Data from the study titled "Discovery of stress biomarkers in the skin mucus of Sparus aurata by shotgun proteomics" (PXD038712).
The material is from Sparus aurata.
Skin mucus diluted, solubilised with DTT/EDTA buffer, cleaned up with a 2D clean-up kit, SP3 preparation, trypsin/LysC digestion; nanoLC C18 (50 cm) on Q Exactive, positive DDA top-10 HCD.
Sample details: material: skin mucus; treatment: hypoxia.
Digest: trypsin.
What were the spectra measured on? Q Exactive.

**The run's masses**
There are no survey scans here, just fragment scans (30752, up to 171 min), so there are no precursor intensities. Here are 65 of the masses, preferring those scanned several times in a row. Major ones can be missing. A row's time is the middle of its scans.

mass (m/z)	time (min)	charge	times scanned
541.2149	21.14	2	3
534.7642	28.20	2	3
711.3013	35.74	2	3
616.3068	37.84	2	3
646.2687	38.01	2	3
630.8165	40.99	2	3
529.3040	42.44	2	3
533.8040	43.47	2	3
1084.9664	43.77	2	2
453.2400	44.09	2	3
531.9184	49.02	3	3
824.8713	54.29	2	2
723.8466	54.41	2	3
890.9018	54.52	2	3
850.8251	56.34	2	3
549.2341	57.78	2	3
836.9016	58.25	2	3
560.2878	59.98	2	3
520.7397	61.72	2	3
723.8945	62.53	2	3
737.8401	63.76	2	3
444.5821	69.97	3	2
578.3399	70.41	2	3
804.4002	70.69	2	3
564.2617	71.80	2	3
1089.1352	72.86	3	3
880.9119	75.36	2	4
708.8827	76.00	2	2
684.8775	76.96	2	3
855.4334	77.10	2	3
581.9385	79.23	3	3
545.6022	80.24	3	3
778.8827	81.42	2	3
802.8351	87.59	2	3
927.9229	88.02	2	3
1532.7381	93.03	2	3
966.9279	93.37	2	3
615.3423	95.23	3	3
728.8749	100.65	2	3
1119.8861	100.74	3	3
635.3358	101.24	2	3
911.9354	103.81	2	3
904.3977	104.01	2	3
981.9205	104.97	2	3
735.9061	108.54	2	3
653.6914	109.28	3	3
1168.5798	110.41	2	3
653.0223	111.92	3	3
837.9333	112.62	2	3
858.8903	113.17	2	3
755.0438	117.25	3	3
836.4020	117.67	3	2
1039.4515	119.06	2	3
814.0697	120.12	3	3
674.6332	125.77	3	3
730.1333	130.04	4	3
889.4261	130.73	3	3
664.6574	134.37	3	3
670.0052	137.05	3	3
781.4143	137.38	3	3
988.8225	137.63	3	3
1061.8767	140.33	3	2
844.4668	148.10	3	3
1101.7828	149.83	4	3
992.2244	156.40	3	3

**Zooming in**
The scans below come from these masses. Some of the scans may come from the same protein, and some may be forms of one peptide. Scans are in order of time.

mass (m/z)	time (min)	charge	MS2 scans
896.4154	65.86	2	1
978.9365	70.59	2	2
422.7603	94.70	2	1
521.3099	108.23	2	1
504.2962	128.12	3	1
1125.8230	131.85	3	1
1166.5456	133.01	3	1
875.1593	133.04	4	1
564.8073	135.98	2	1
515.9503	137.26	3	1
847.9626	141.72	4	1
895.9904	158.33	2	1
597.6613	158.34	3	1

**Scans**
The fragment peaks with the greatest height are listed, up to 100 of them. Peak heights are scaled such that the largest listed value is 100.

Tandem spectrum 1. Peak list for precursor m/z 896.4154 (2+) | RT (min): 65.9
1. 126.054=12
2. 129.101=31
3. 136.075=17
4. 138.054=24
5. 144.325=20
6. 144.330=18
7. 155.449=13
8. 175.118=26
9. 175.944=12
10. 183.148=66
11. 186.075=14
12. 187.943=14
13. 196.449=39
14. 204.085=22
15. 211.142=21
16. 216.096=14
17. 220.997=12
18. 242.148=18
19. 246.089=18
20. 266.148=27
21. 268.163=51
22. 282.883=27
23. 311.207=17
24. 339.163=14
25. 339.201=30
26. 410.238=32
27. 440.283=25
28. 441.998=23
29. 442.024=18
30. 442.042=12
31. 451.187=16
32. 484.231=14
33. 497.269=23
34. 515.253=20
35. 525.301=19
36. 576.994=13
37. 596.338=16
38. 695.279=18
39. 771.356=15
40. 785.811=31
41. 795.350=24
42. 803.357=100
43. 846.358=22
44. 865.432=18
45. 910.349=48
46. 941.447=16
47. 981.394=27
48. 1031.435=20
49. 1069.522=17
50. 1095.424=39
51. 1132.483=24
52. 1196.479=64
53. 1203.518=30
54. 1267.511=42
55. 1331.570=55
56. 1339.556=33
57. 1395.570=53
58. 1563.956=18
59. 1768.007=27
Labelled peaks: y1 +R at 175.118, y7 at 910.349, y8 +A at 981.394, y9 +N at 1095.424, y10 +T at 1196.479, y11 +A at 1267.511, y13 +GA at 1395.570, y15^2 +PL at 803.357, b6 at 525.301, b7 +A at 596.338, y4-CH4SO at 515.253, y7-CH4SO at 846.358, y9-CH4SO at 1031.435, y10-CH4SO at 1132.483, y11-CH4SO at 1203.518, y13-CH4SO at 1331.570, y15-CH4SO^2 at 771.356, b3-H2O at 266.148, b10-NH3 at 865.432, internal LGA at 242.148, internal PLG at 268.163, internal PLGA at 339.201, internal PLGAA at 410.238
Call: VSPLGAATNASEDQM[Oxidation]ER
Estimated probability: 99%

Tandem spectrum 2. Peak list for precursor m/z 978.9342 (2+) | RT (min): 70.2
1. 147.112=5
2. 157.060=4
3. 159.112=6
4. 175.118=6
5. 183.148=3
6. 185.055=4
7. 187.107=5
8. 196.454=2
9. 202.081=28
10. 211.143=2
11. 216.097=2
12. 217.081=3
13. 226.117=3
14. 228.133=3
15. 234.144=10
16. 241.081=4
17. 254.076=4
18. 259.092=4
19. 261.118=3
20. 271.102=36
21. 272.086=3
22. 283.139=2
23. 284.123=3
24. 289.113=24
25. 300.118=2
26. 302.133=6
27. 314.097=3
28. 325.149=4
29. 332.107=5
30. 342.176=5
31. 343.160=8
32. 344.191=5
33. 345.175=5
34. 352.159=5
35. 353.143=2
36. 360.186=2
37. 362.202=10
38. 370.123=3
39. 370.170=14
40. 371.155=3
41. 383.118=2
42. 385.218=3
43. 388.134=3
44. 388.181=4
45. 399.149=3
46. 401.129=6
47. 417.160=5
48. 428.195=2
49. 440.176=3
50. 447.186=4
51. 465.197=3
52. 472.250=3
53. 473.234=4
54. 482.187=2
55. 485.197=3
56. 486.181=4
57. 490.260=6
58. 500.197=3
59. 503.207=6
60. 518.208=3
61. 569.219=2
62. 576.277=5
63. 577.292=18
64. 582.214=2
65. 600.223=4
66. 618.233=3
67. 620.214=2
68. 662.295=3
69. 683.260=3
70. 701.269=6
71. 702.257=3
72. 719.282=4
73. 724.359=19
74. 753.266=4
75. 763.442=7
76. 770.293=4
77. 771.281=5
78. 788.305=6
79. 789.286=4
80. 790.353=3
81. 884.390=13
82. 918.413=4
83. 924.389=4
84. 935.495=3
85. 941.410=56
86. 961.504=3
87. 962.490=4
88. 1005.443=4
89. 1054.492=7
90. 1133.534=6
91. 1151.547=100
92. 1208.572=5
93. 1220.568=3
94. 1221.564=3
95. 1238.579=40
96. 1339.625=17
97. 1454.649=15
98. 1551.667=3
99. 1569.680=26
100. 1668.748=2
Labelled peaks: y1 +K at 147.112, y2 +S at 234.144, y3 +Q at 362.202, y4 +Q at 490.260, y5 +S at 577.292, y6 +F at 724.359, y7 +C[Carbamidomethyl] at 884.390, y8 +G at 941.410, y9 +I at 1054.492, y10 +P at 1151.547, y10^2 at 576.277, y11 +S at 1238.579, y12 +T at 1339.625, y13 +D at 1454.649, y14 +D at 1569.680, y15 +V at 1668.748, b2 +SN at 202.081, b3 +S at 289.113, b4 +V at 388.181, b5 +D at 503.207, b6 +D at 618.233, b7 +T at 719.282, y3-H2O at 344.191, y3-NH3 at 345.175, y4-H2O at 472.250, y4-NH3 at 473.234, y8-NH3 at 924.389, y10-H2O at 1133.534, y11-H2O at 1220.568, y14-H2O at 1551.667, b2-NH3 at 185.055, b3-H2O at 271.102, b3-NH3 at 272.086, b4-H2O at 370.170, b4-NH3 at 371.155, b5-H2O at 485.197, b5-NH3 at 486.181, b6-H2O at 600.223, b7-H2O at 701.269, b7-NH3 at 702.257, b8-H2O at 788.305, b8-NH3 at 789.286, a3 at 261.118, a4 at 360.186, internal SV-CO at 159.112, internal PI-CO at 183.148, internal SV at 187.107, internal PI at 211.143, internal SQ at 216.097, internal DT at 217.081, internal SVD-H2O at 284.123, internal SVD at 302.133, internal DDT-H2O at 314.097, internal DDT at 332.107, internal SVDD at 417.160, internal PIGC[Carbamidomethyl] at 428.195, internal PIGC[Carbamidomethyl]FS at 662.295, y11-H2O iso1 at 1221.564
Call: SNSVDDTSPIGC[Carbamidomethyl]FSQQSK
Estimated probability: 99%

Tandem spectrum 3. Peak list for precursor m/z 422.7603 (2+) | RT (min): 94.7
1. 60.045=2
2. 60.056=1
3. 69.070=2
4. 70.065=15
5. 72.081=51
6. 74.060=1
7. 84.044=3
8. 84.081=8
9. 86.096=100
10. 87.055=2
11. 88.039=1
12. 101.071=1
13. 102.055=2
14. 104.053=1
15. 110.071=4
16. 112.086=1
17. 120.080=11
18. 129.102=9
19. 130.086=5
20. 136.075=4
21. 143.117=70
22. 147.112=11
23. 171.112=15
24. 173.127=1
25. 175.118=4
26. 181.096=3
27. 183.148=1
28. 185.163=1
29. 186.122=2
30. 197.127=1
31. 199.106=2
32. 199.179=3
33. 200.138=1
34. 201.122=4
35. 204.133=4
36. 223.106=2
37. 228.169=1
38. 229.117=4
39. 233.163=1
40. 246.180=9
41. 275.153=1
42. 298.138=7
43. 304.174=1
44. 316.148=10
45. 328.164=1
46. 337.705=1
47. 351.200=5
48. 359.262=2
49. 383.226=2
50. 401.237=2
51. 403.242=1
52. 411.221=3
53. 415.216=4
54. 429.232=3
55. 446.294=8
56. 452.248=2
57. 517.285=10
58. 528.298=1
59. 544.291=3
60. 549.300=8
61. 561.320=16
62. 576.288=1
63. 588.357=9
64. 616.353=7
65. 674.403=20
Labelled peaks: y1 +K at 147.112, y2 +V at 246.180, y3 +L at 359.262, y4 +S at 446.294, y5 +D at 561.320, y6 +I at 674.403, y6^2 at 337.705, b2 +GL at 171.112, y1-H2O at 129.102, y1-NH3 at 130.086, y2-H2O at 228.169, y5-NH3 at 544.291, a2 at 143.117, internal SL-CO at 173.127, internal SL at 201.122, internal ID at 229.117, internal IDS-H2O at 298.138, internal IDS at 316.148, internal DSLV at 415.216, internal LIDS at 429.232, imm(S) at 60.045, imm(V) at 72.081, imm(K-NH3) at 84.081, imm(L/I) at 86.096, imm(D) at 88.039
Call: GLIDSLVK
Estimated probability: 99%

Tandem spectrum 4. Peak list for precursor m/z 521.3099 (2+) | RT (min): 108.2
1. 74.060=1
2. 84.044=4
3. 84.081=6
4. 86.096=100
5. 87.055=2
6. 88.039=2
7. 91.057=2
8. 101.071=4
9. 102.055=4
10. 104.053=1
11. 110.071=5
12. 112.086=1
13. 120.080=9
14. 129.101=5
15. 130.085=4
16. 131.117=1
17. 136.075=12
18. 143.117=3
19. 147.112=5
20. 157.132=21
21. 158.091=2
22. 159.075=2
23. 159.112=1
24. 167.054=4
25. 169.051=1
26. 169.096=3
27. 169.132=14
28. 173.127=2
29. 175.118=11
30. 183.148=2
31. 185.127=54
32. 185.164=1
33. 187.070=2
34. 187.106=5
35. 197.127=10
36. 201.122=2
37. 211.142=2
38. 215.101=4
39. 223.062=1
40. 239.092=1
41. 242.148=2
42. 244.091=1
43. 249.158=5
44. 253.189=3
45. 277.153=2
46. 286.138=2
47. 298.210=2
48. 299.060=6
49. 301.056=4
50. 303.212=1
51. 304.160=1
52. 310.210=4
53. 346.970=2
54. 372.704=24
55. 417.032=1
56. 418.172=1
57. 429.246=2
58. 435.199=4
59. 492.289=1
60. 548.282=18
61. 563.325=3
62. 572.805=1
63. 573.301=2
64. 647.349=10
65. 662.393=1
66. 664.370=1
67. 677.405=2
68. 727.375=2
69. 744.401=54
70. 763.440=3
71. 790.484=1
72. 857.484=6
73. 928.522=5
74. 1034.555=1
Labelled peaks: y1 +R at 175.118, y2 +E at 304.160, y3 +M at 435.199, y4 +L at 548.282, y5 +V at 647.349, y6 +P at 744.401, y6^2 at 372.704, y7 +L at 857.484, y7^2 at 429.246, y8 +A at 928.522, b2 +IA at 185.127, b3 +L at 298.210, y1-NH3 at 158.091, y3-NH3 at 418.172, y6-NH3 at 727.375, a2 at 157.132, internal PV-CO at 169.132, internal LP-CO at 183.148, internal PV at 197.127, internal LP at 211.142, internal LPV at 310.210, imm(E-H2O) at 84.044, imm(L/I) at 86.096, imm(E) at 102.055, imm(M) at 104.053, imm(R-NH3) at 112.086
Call: IALPVLMER
Estimated probability: 99%

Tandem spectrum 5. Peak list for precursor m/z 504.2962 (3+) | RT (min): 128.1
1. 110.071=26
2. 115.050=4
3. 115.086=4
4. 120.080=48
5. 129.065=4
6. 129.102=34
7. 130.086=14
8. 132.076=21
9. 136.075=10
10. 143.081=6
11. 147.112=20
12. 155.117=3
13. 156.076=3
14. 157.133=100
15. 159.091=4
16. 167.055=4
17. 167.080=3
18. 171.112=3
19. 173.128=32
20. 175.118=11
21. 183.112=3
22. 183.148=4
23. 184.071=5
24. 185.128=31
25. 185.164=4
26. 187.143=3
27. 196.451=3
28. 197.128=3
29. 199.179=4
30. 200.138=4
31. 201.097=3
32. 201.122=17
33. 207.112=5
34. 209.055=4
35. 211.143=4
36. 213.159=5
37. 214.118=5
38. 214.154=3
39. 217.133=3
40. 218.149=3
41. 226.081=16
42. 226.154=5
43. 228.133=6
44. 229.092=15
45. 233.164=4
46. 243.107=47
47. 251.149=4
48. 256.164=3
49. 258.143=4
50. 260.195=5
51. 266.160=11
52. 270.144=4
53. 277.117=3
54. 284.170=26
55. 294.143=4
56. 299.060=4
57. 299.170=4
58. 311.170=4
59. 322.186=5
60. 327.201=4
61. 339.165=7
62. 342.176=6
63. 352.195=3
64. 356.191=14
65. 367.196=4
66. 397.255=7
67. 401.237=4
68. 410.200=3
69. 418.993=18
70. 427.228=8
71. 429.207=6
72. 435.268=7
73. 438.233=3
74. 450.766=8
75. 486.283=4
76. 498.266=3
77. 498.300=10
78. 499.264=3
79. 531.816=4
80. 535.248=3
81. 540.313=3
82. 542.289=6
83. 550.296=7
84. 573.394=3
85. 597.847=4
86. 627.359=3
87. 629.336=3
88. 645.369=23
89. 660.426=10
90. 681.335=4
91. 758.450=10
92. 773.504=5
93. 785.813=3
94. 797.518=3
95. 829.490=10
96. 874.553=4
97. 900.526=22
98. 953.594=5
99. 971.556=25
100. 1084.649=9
Labelled peaks: y1 +K at 147.112, y2 +H at 284.170, y3 +I at 397.255, y4 +T at 498.300, y5 +F at 645.369, y6 +L at 758.450, y7 +A at 829.490, y8 +A at 900.526, y8^2 at 450.766, y9 +A at 971.556, y9^2 at 486.283, y10 +I at 1084.649, b2 +AI at 185.128, b3 +N at 299.170, b4 +Q at 427.228, b5 +I at 540.313, y1-H2O at 129.102, y1-NH3 at 130.086, y2-H2O at 266.160, y5-H2O at 627.359, y11-H2O^2 at 597.847, b4-NH3 at 410.200, a2 at 157.133, internal AA-CO at 115.086, internal AA at 143.081, internal IN-CO at 200.138, internal AAA at 214.118, internal IN at 228.133, internal NQ at 243.107, internal IH at 251.149, internal IAA at 256.164, internal IAAA at 327.201, internal TIH at 352.195, internal INQ at 356.191, internal FTIH at 499.264, imm(H) at 110.071, imm(F) at 120.080
Call: AINQIAAALFTIHK
Estimated probability: 99%

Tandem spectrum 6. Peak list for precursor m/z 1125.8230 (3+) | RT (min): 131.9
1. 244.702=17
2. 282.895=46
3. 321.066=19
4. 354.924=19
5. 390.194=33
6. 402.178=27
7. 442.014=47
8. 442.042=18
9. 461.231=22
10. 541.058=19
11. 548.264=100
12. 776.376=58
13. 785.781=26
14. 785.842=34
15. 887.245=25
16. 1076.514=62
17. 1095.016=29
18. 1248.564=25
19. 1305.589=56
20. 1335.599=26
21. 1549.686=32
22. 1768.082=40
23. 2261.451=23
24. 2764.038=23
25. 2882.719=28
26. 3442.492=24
Labelled peaks: -
Call: unassigned

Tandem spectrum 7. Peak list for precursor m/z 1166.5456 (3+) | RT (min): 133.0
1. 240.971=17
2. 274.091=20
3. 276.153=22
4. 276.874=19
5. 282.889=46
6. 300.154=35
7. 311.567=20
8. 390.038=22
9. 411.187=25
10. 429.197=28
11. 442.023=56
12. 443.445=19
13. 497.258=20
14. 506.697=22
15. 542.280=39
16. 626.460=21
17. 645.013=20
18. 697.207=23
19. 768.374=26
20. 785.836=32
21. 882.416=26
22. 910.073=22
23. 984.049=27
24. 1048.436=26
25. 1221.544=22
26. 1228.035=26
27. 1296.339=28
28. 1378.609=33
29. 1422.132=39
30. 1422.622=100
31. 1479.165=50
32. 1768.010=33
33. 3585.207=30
Labelled peaks: y2 +EK at 276.153, y6 at 768.374, y7 +N at 882.416, y23^2 at 1378.609, y24^2 +S at 1422.132, b3 +EAV at 300.154, b4 +E at 429.197, b5 +L at 542.280, b4-H2O at 411.187, y24^2 iso1 at 1422.622
Call: EAVELLSSLDETYQHC[Carbamidomethyl]GAAYIQHNTYIDEK
Estimated probability: 90%

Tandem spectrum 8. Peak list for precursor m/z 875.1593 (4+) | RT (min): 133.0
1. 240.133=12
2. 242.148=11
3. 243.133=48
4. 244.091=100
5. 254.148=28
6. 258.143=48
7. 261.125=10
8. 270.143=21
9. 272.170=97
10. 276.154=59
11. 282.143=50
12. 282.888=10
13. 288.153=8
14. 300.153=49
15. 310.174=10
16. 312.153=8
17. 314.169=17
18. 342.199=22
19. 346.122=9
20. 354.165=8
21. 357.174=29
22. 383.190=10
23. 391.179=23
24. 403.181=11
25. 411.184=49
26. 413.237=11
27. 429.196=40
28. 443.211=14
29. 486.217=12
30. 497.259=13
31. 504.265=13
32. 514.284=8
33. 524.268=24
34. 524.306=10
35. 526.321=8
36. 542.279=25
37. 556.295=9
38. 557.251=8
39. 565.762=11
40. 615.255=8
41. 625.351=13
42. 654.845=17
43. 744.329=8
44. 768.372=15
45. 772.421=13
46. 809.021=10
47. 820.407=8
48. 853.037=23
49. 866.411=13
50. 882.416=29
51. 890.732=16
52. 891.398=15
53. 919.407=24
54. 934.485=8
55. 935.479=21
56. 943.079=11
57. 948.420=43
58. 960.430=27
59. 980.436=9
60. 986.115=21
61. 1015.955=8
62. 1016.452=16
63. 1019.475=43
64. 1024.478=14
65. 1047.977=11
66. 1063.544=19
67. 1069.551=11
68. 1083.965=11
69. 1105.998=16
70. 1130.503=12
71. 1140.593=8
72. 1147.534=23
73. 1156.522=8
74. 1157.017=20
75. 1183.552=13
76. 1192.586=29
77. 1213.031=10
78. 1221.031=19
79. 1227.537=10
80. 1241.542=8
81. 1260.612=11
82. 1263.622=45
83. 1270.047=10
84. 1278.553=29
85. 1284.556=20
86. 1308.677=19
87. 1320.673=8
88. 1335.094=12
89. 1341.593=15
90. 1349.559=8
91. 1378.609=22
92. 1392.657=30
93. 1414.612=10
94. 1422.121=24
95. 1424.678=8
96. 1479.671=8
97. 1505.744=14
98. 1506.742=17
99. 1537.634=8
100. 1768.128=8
Same neutral mass as scan 7, in a different charge state and at about the same time. The peaks in common include that scan's b3, b4, b5, y2, y6, y7, y23^2 and y24^2.
Labelled peaks: y2 +EK at 276.154, y3 +D at 391.179, y4 +I at 504.265, y6 +TY at 768.372, y7 +N at 882.416, y8 +H at 1019.475, y9 +Q at 1147.534, y10 +I at 1260.612, y16^2 at 960.430, y18^2 +YQ at 1105.998, y19^2 +T at 1156.522, y20^2 +E at 1221.031, y21^2 +D at 1278.553, y22^2 +L at 1335.094, y23^2 +S at 1378.609, y23^3 at 919.407, y24^2 +S at 1422.121, y24^3 at 948.420, y25^3 +L at 986.115, b3 +EAV at 300.153, b4 +E at 429.196, b5 +L at 542.279, y2-H2O at 258.143, y9-NH3 at 1130.503, y9-NH3^2 at 565.762, y17-NH3^2 at 1015.955, y21-NH3^2 at 1270.047, b3-H2O at 282.143, b4-H2O at 411.184, b5-H2O at 524.268, a5 at 514.284, internal IQ at 242.148, internal EL at 243.133, internal LSS-H2O at 270.143, internal LSS at 288.153, internal VEL at 342.199, internal DET at 346.122, internal SSLD at 403.181, internal AVEL at 413.237, y17-NH3^2 iso1 at 1016.452, y19^2 iso1 at 1157.017
Call: EAVELLSSLDETYQHC[Carbamidomethyl]GAAYIQHNTYIDEK
Estimated probability: 99%

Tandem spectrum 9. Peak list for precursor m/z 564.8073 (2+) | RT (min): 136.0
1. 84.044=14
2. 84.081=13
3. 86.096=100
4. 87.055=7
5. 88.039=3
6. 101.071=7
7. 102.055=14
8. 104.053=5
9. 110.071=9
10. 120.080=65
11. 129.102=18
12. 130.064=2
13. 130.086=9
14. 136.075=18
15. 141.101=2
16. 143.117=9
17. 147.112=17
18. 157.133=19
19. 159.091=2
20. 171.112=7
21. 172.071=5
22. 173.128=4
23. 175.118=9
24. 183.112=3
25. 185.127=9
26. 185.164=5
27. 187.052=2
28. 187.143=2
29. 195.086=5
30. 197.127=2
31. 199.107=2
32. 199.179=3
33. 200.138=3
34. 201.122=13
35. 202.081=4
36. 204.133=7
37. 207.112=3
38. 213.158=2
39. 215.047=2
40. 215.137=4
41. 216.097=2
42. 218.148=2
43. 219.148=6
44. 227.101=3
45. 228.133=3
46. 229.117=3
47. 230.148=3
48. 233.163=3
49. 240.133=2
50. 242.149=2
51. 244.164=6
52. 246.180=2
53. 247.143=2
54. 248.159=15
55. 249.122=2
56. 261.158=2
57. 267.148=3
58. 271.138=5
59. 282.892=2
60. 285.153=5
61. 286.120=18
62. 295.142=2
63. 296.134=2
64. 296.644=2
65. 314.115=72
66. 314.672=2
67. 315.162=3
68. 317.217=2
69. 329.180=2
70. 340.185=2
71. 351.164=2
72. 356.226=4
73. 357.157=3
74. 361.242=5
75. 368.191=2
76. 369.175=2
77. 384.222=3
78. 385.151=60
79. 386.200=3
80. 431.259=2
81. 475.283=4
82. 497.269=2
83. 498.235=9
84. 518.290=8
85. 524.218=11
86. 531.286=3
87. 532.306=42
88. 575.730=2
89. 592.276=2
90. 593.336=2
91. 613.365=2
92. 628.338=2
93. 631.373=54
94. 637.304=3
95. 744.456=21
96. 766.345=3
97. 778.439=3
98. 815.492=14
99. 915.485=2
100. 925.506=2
Labelled peaks: y1 +K at 147.112, y2 +T at 248.159, y3 +L at 361.242, y4 +N at 475.283, y5 +G at 532.306, y6 +V at 631.373, y7 +L at 744.456, y8 +A at 815.492, b2 +C[Pyro-carbamidomethyl]A at 215.047, b3 +V at 314.115, b4 +A at 385.151, b5 +L at 498.235, y1-H2O at 129.102, y1-NH3 at 130.086, y2-H2O at 230.148, y6-H2O at 613.365, a2 at 187.052, a3 at 286.120, a4 at 357.157, internal AV-CO at 143.117, internal AL-CO at 157.133, internal AV at 171.112, internal GN at 172.071, internal AL at 185.127, internal LV-CO at 185.164, internal LT-CO at 187.143, internal LT-H2O at 197.127, internal NL-CO at 200.138, internal LV at 213.158, internal LT at 215.137, internal NL at 228.133, internal AVA at 242.149, internal VGN at 271.138, internal GNL at 285.153, internal NLT at 329.180, internal LVGN at 384.222, internal GNLT at 386.200, imm(K-NH3) at 84.081, imm(L/I) at 86.096, imm(N) at 87.055
Call: C[Pyro-carbamidomethyl]AVALVGNLTK
Estimated probability: 75%

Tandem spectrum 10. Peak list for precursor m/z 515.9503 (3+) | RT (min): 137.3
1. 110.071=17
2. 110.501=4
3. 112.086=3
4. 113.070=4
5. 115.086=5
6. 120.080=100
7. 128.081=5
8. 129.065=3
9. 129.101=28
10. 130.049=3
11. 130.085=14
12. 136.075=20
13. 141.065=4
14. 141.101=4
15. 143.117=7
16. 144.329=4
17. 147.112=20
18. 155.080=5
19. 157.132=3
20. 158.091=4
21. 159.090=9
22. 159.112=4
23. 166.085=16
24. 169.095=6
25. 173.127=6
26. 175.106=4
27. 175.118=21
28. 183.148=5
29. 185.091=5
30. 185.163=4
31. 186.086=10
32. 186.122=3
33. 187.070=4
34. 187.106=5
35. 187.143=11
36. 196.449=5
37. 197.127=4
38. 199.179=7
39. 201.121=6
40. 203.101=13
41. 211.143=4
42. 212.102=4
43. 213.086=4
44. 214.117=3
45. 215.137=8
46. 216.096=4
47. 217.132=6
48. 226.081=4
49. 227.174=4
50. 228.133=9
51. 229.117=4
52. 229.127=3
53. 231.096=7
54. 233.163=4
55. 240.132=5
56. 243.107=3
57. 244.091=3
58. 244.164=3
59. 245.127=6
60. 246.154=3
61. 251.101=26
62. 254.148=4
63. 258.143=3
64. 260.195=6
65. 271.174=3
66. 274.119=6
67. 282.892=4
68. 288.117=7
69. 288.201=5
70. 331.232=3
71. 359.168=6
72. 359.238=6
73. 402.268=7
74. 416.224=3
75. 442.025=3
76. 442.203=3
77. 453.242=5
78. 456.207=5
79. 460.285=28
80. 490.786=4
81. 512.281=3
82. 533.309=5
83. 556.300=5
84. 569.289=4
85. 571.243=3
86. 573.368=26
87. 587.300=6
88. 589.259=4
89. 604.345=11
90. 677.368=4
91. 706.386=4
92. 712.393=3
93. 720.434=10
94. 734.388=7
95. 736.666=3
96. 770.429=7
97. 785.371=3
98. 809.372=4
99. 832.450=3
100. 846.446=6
Labelled peaks: y1 +K at 147.112, y2 +I at 260.195, y3 +A at 331.232, y4 +A at 402.268, y5 +M at 533.309, y6 +A at 604.345, y8 +NQ at 846.446, b2 +TE at 231.096, b3 +G at 288.117, b6 +LSV at 587.300, y1-H2O at 129.101, y1-NH3 at 130.085, b2-H2O at 213.086, b6-H2O at 569.289, a2 at 203.101
Call: TEGLSVLNQAMAAIK
Estimated probability: 90%

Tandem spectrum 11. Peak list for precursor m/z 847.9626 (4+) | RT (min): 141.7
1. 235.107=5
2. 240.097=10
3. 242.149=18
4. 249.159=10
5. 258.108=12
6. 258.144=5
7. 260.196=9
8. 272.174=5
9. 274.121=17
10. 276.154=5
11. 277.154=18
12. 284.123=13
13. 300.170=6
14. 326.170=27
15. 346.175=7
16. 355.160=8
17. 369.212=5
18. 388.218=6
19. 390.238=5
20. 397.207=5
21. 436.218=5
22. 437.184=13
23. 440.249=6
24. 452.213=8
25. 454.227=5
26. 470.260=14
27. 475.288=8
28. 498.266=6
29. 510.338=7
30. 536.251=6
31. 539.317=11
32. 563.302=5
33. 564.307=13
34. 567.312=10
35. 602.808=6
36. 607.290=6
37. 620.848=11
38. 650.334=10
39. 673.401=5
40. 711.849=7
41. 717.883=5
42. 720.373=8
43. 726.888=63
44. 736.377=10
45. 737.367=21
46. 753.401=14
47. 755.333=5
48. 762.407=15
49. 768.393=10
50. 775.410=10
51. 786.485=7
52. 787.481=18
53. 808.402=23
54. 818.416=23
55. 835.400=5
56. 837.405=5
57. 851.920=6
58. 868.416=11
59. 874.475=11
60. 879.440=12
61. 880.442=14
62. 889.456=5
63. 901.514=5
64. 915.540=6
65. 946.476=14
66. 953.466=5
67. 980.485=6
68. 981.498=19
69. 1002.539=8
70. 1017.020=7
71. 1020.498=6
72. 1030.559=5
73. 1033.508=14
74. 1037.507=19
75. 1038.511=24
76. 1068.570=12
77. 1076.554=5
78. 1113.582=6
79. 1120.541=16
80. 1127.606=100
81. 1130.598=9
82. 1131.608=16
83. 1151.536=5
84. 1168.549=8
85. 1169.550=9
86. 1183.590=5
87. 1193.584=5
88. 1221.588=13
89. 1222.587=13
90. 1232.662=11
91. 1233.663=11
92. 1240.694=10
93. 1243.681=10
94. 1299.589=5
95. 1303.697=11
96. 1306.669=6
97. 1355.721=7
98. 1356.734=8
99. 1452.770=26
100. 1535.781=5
Labelled peaks: y2 +IK at 260.196, y4 +SQ at 475.288, y6 +NW at 775.410, y7 +V at 874.475, y8 +Q at 1002.539, y9 +Q at 1130.598, y10 +L at 1243.681, b14^2 at 711.849, b15 +I at 1535.781, b15^2 at 768.393, b19^2 at 981.498, b20^2 +A at 1017.020, y9-NH3 at 1113.582, b26-H2O^2 at 1355.721
Call: ASAGDSEPQNRPVLIIGQQAILQQVNWSQIK
Estimated probability: 90%

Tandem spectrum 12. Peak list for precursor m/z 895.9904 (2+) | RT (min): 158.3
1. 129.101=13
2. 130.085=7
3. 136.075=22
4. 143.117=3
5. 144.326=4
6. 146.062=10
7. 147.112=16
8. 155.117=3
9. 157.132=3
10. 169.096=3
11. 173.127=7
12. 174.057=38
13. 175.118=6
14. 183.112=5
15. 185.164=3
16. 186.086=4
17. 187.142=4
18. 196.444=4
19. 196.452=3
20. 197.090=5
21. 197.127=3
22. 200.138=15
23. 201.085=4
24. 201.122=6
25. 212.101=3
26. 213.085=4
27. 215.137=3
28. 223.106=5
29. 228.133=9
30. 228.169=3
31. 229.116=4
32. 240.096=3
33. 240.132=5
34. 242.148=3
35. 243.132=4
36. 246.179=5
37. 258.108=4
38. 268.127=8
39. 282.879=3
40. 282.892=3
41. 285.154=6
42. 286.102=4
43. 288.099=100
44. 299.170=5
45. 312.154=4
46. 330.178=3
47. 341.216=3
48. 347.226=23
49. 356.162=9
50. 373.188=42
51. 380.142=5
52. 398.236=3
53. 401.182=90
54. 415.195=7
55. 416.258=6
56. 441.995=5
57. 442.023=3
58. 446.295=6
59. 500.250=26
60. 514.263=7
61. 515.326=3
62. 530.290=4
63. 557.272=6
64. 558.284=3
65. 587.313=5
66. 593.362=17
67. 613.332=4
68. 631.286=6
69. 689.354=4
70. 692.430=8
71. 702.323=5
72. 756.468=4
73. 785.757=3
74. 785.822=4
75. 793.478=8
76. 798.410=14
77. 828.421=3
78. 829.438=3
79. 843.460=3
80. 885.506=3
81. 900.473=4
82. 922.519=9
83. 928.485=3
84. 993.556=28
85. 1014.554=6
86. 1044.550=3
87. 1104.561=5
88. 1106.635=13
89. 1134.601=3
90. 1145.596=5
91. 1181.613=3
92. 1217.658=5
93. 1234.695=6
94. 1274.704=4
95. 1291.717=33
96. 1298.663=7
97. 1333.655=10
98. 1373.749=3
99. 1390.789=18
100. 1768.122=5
Labelled peaks: y1 +K at 147.112, y2 +V at 246.179, y3 +T at 347.226, y4 +V at 446.295, y5 +F at 593.362, y6 +V at 692.430, y7 +T at 793.478, y8 +E at 922.519, y9 +A at 993.556, y10 +L at 1106.635, y11 +Q at 1234.695, y12 +G at 1291.717, y13 +V at 1390.789, b1 +[Acetyl]-M at 174.057, b2 +N at 288.099, b3 +I at 401.182, b4 +V at 500.250, b5 +G at 557.272, b7 +QL at 798.410, y1-H2O at 129.101, y1-NH3 at 130.085, y2-H2O at 228.169, y11-NH3 at 1217.658, y13-NH3 at 1373.749, a1 at 146.062, a3 at 373.188, internal TV-CO at 173.127, internal TV-H2O at 183.112, internal GQ at 186.086, internal NI-CO at 200.138, internal AE at 201.085, internal TV at 201.122, internal NI at 228.133, internal QL at 242.148, internal VGQ at 285.154, internal GQL at 299.170, internal IVGQ at 398.236
Call: [Acetyl]-MNIVGQLAETVFVTVK
Estimated probability: 99%

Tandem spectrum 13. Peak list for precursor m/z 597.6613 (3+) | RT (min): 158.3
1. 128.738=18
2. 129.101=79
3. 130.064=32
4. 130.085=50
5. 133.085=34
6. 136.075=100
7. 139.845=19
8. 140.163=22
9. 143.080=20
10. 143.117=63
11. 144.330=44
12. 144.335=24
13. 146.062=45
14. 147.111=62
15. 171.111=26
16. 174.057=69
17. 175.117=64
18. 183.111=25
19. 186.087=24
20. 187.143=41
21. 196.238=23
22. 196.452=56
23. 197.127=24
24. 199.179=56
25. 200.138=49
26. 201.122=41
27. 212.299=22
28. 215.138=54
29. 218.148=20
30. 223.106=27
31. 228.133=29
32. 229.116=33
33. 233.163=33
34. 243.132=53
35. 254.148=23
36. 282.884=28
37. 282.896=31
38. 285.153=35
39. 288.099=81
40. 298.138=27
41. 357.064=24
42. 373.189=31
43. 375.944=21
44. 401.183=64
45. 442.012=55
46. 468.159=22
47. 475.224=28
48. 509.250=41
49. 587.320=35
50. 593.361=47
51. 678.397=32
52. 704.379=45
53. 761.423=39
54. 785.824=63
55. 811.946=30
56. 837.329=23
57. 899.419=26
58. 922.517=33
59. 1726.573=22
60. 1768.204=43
The same neutral mass as scan 12, at another charge and at about the same time. The peaks in common include that scan's b1, b2, b3, y1, y5 and y8.
Labelled peaks: y1 +K at 147.111, y5 at 593.361, y8 +ETV at 922.517, b1 +[Acetyl]-M at 174.057, b2 +N at 288.099, b3 +I at 401.183, y1-H2O at 129.101, y1-NH3 at 130.085, y4-NH3^2 at 215.138, a1 at 146.062, a3 at 373.189, internal VGQ at 285.153
Call: [Acetyl]-MNIVGQLAETVFVTVK
Estimated probability: 90%

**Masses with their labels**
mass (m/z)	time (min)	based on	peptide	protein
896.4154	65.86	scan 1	VSPLGAATNASEDQM[Oxidation]ER	NPEPL1
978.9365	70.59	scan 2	SNSVDDTSPIGC[Carbamidomethyl]FSQQSK	PKP1
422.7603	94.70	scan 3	GLIDSLVK	PKP1
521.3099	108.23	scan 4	IALPVLMER	PKP1
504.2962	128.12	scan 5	AINQIAAALFTIHK	NCKAP1
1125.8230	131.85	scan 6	unlabelled	-
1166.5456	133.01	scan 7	EAVELLSSLDETYQHC[Carbamidomethyl]GAAYIQHNTYIDEK	PKP1
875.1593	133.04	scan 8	EAVELLSSLDETYQHC[Carbamidomethyl]GAAYIQHNTYIDEK	PKP1
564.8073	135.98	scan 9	C[Pyro-carbamidomethyl]AVALVGNLTK (uncertain)	PKP1, if the peptide is right
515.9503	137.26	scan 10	TEGLSVLNQAMAAIK	EIF2S1
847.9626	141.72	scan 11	ASAGDSEPQNRPVLIIGQQAILQQVNWSQIK	NPEPL1
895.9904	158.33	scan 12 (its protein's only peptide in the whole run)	[Acetyl]-MNIVGQLAETVFVTVK	LPIN3 (rests on one peptide)
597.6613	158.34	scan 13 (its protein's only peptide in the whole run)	[Acetyl]-MNIVGQLAETVFVTVK	LPIN3 (rests on one peptide)

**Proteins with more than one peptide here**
- Scans 1 and 11: 2 peptides of Aminopeptidase like 1 (NPEPL1, A0A671YI76). These scans cover residues 10-40 and 499-515 of its 523 residues.
- Scans 2, 3, 4, 7 and 8: 4 peptides of Plakophilin 1b (PKP1, A0A671YUV4). These scans cover residues 278-307, 399-407, 451-458 and 509-526 of its 754 residues. Scan 9 may belong here too.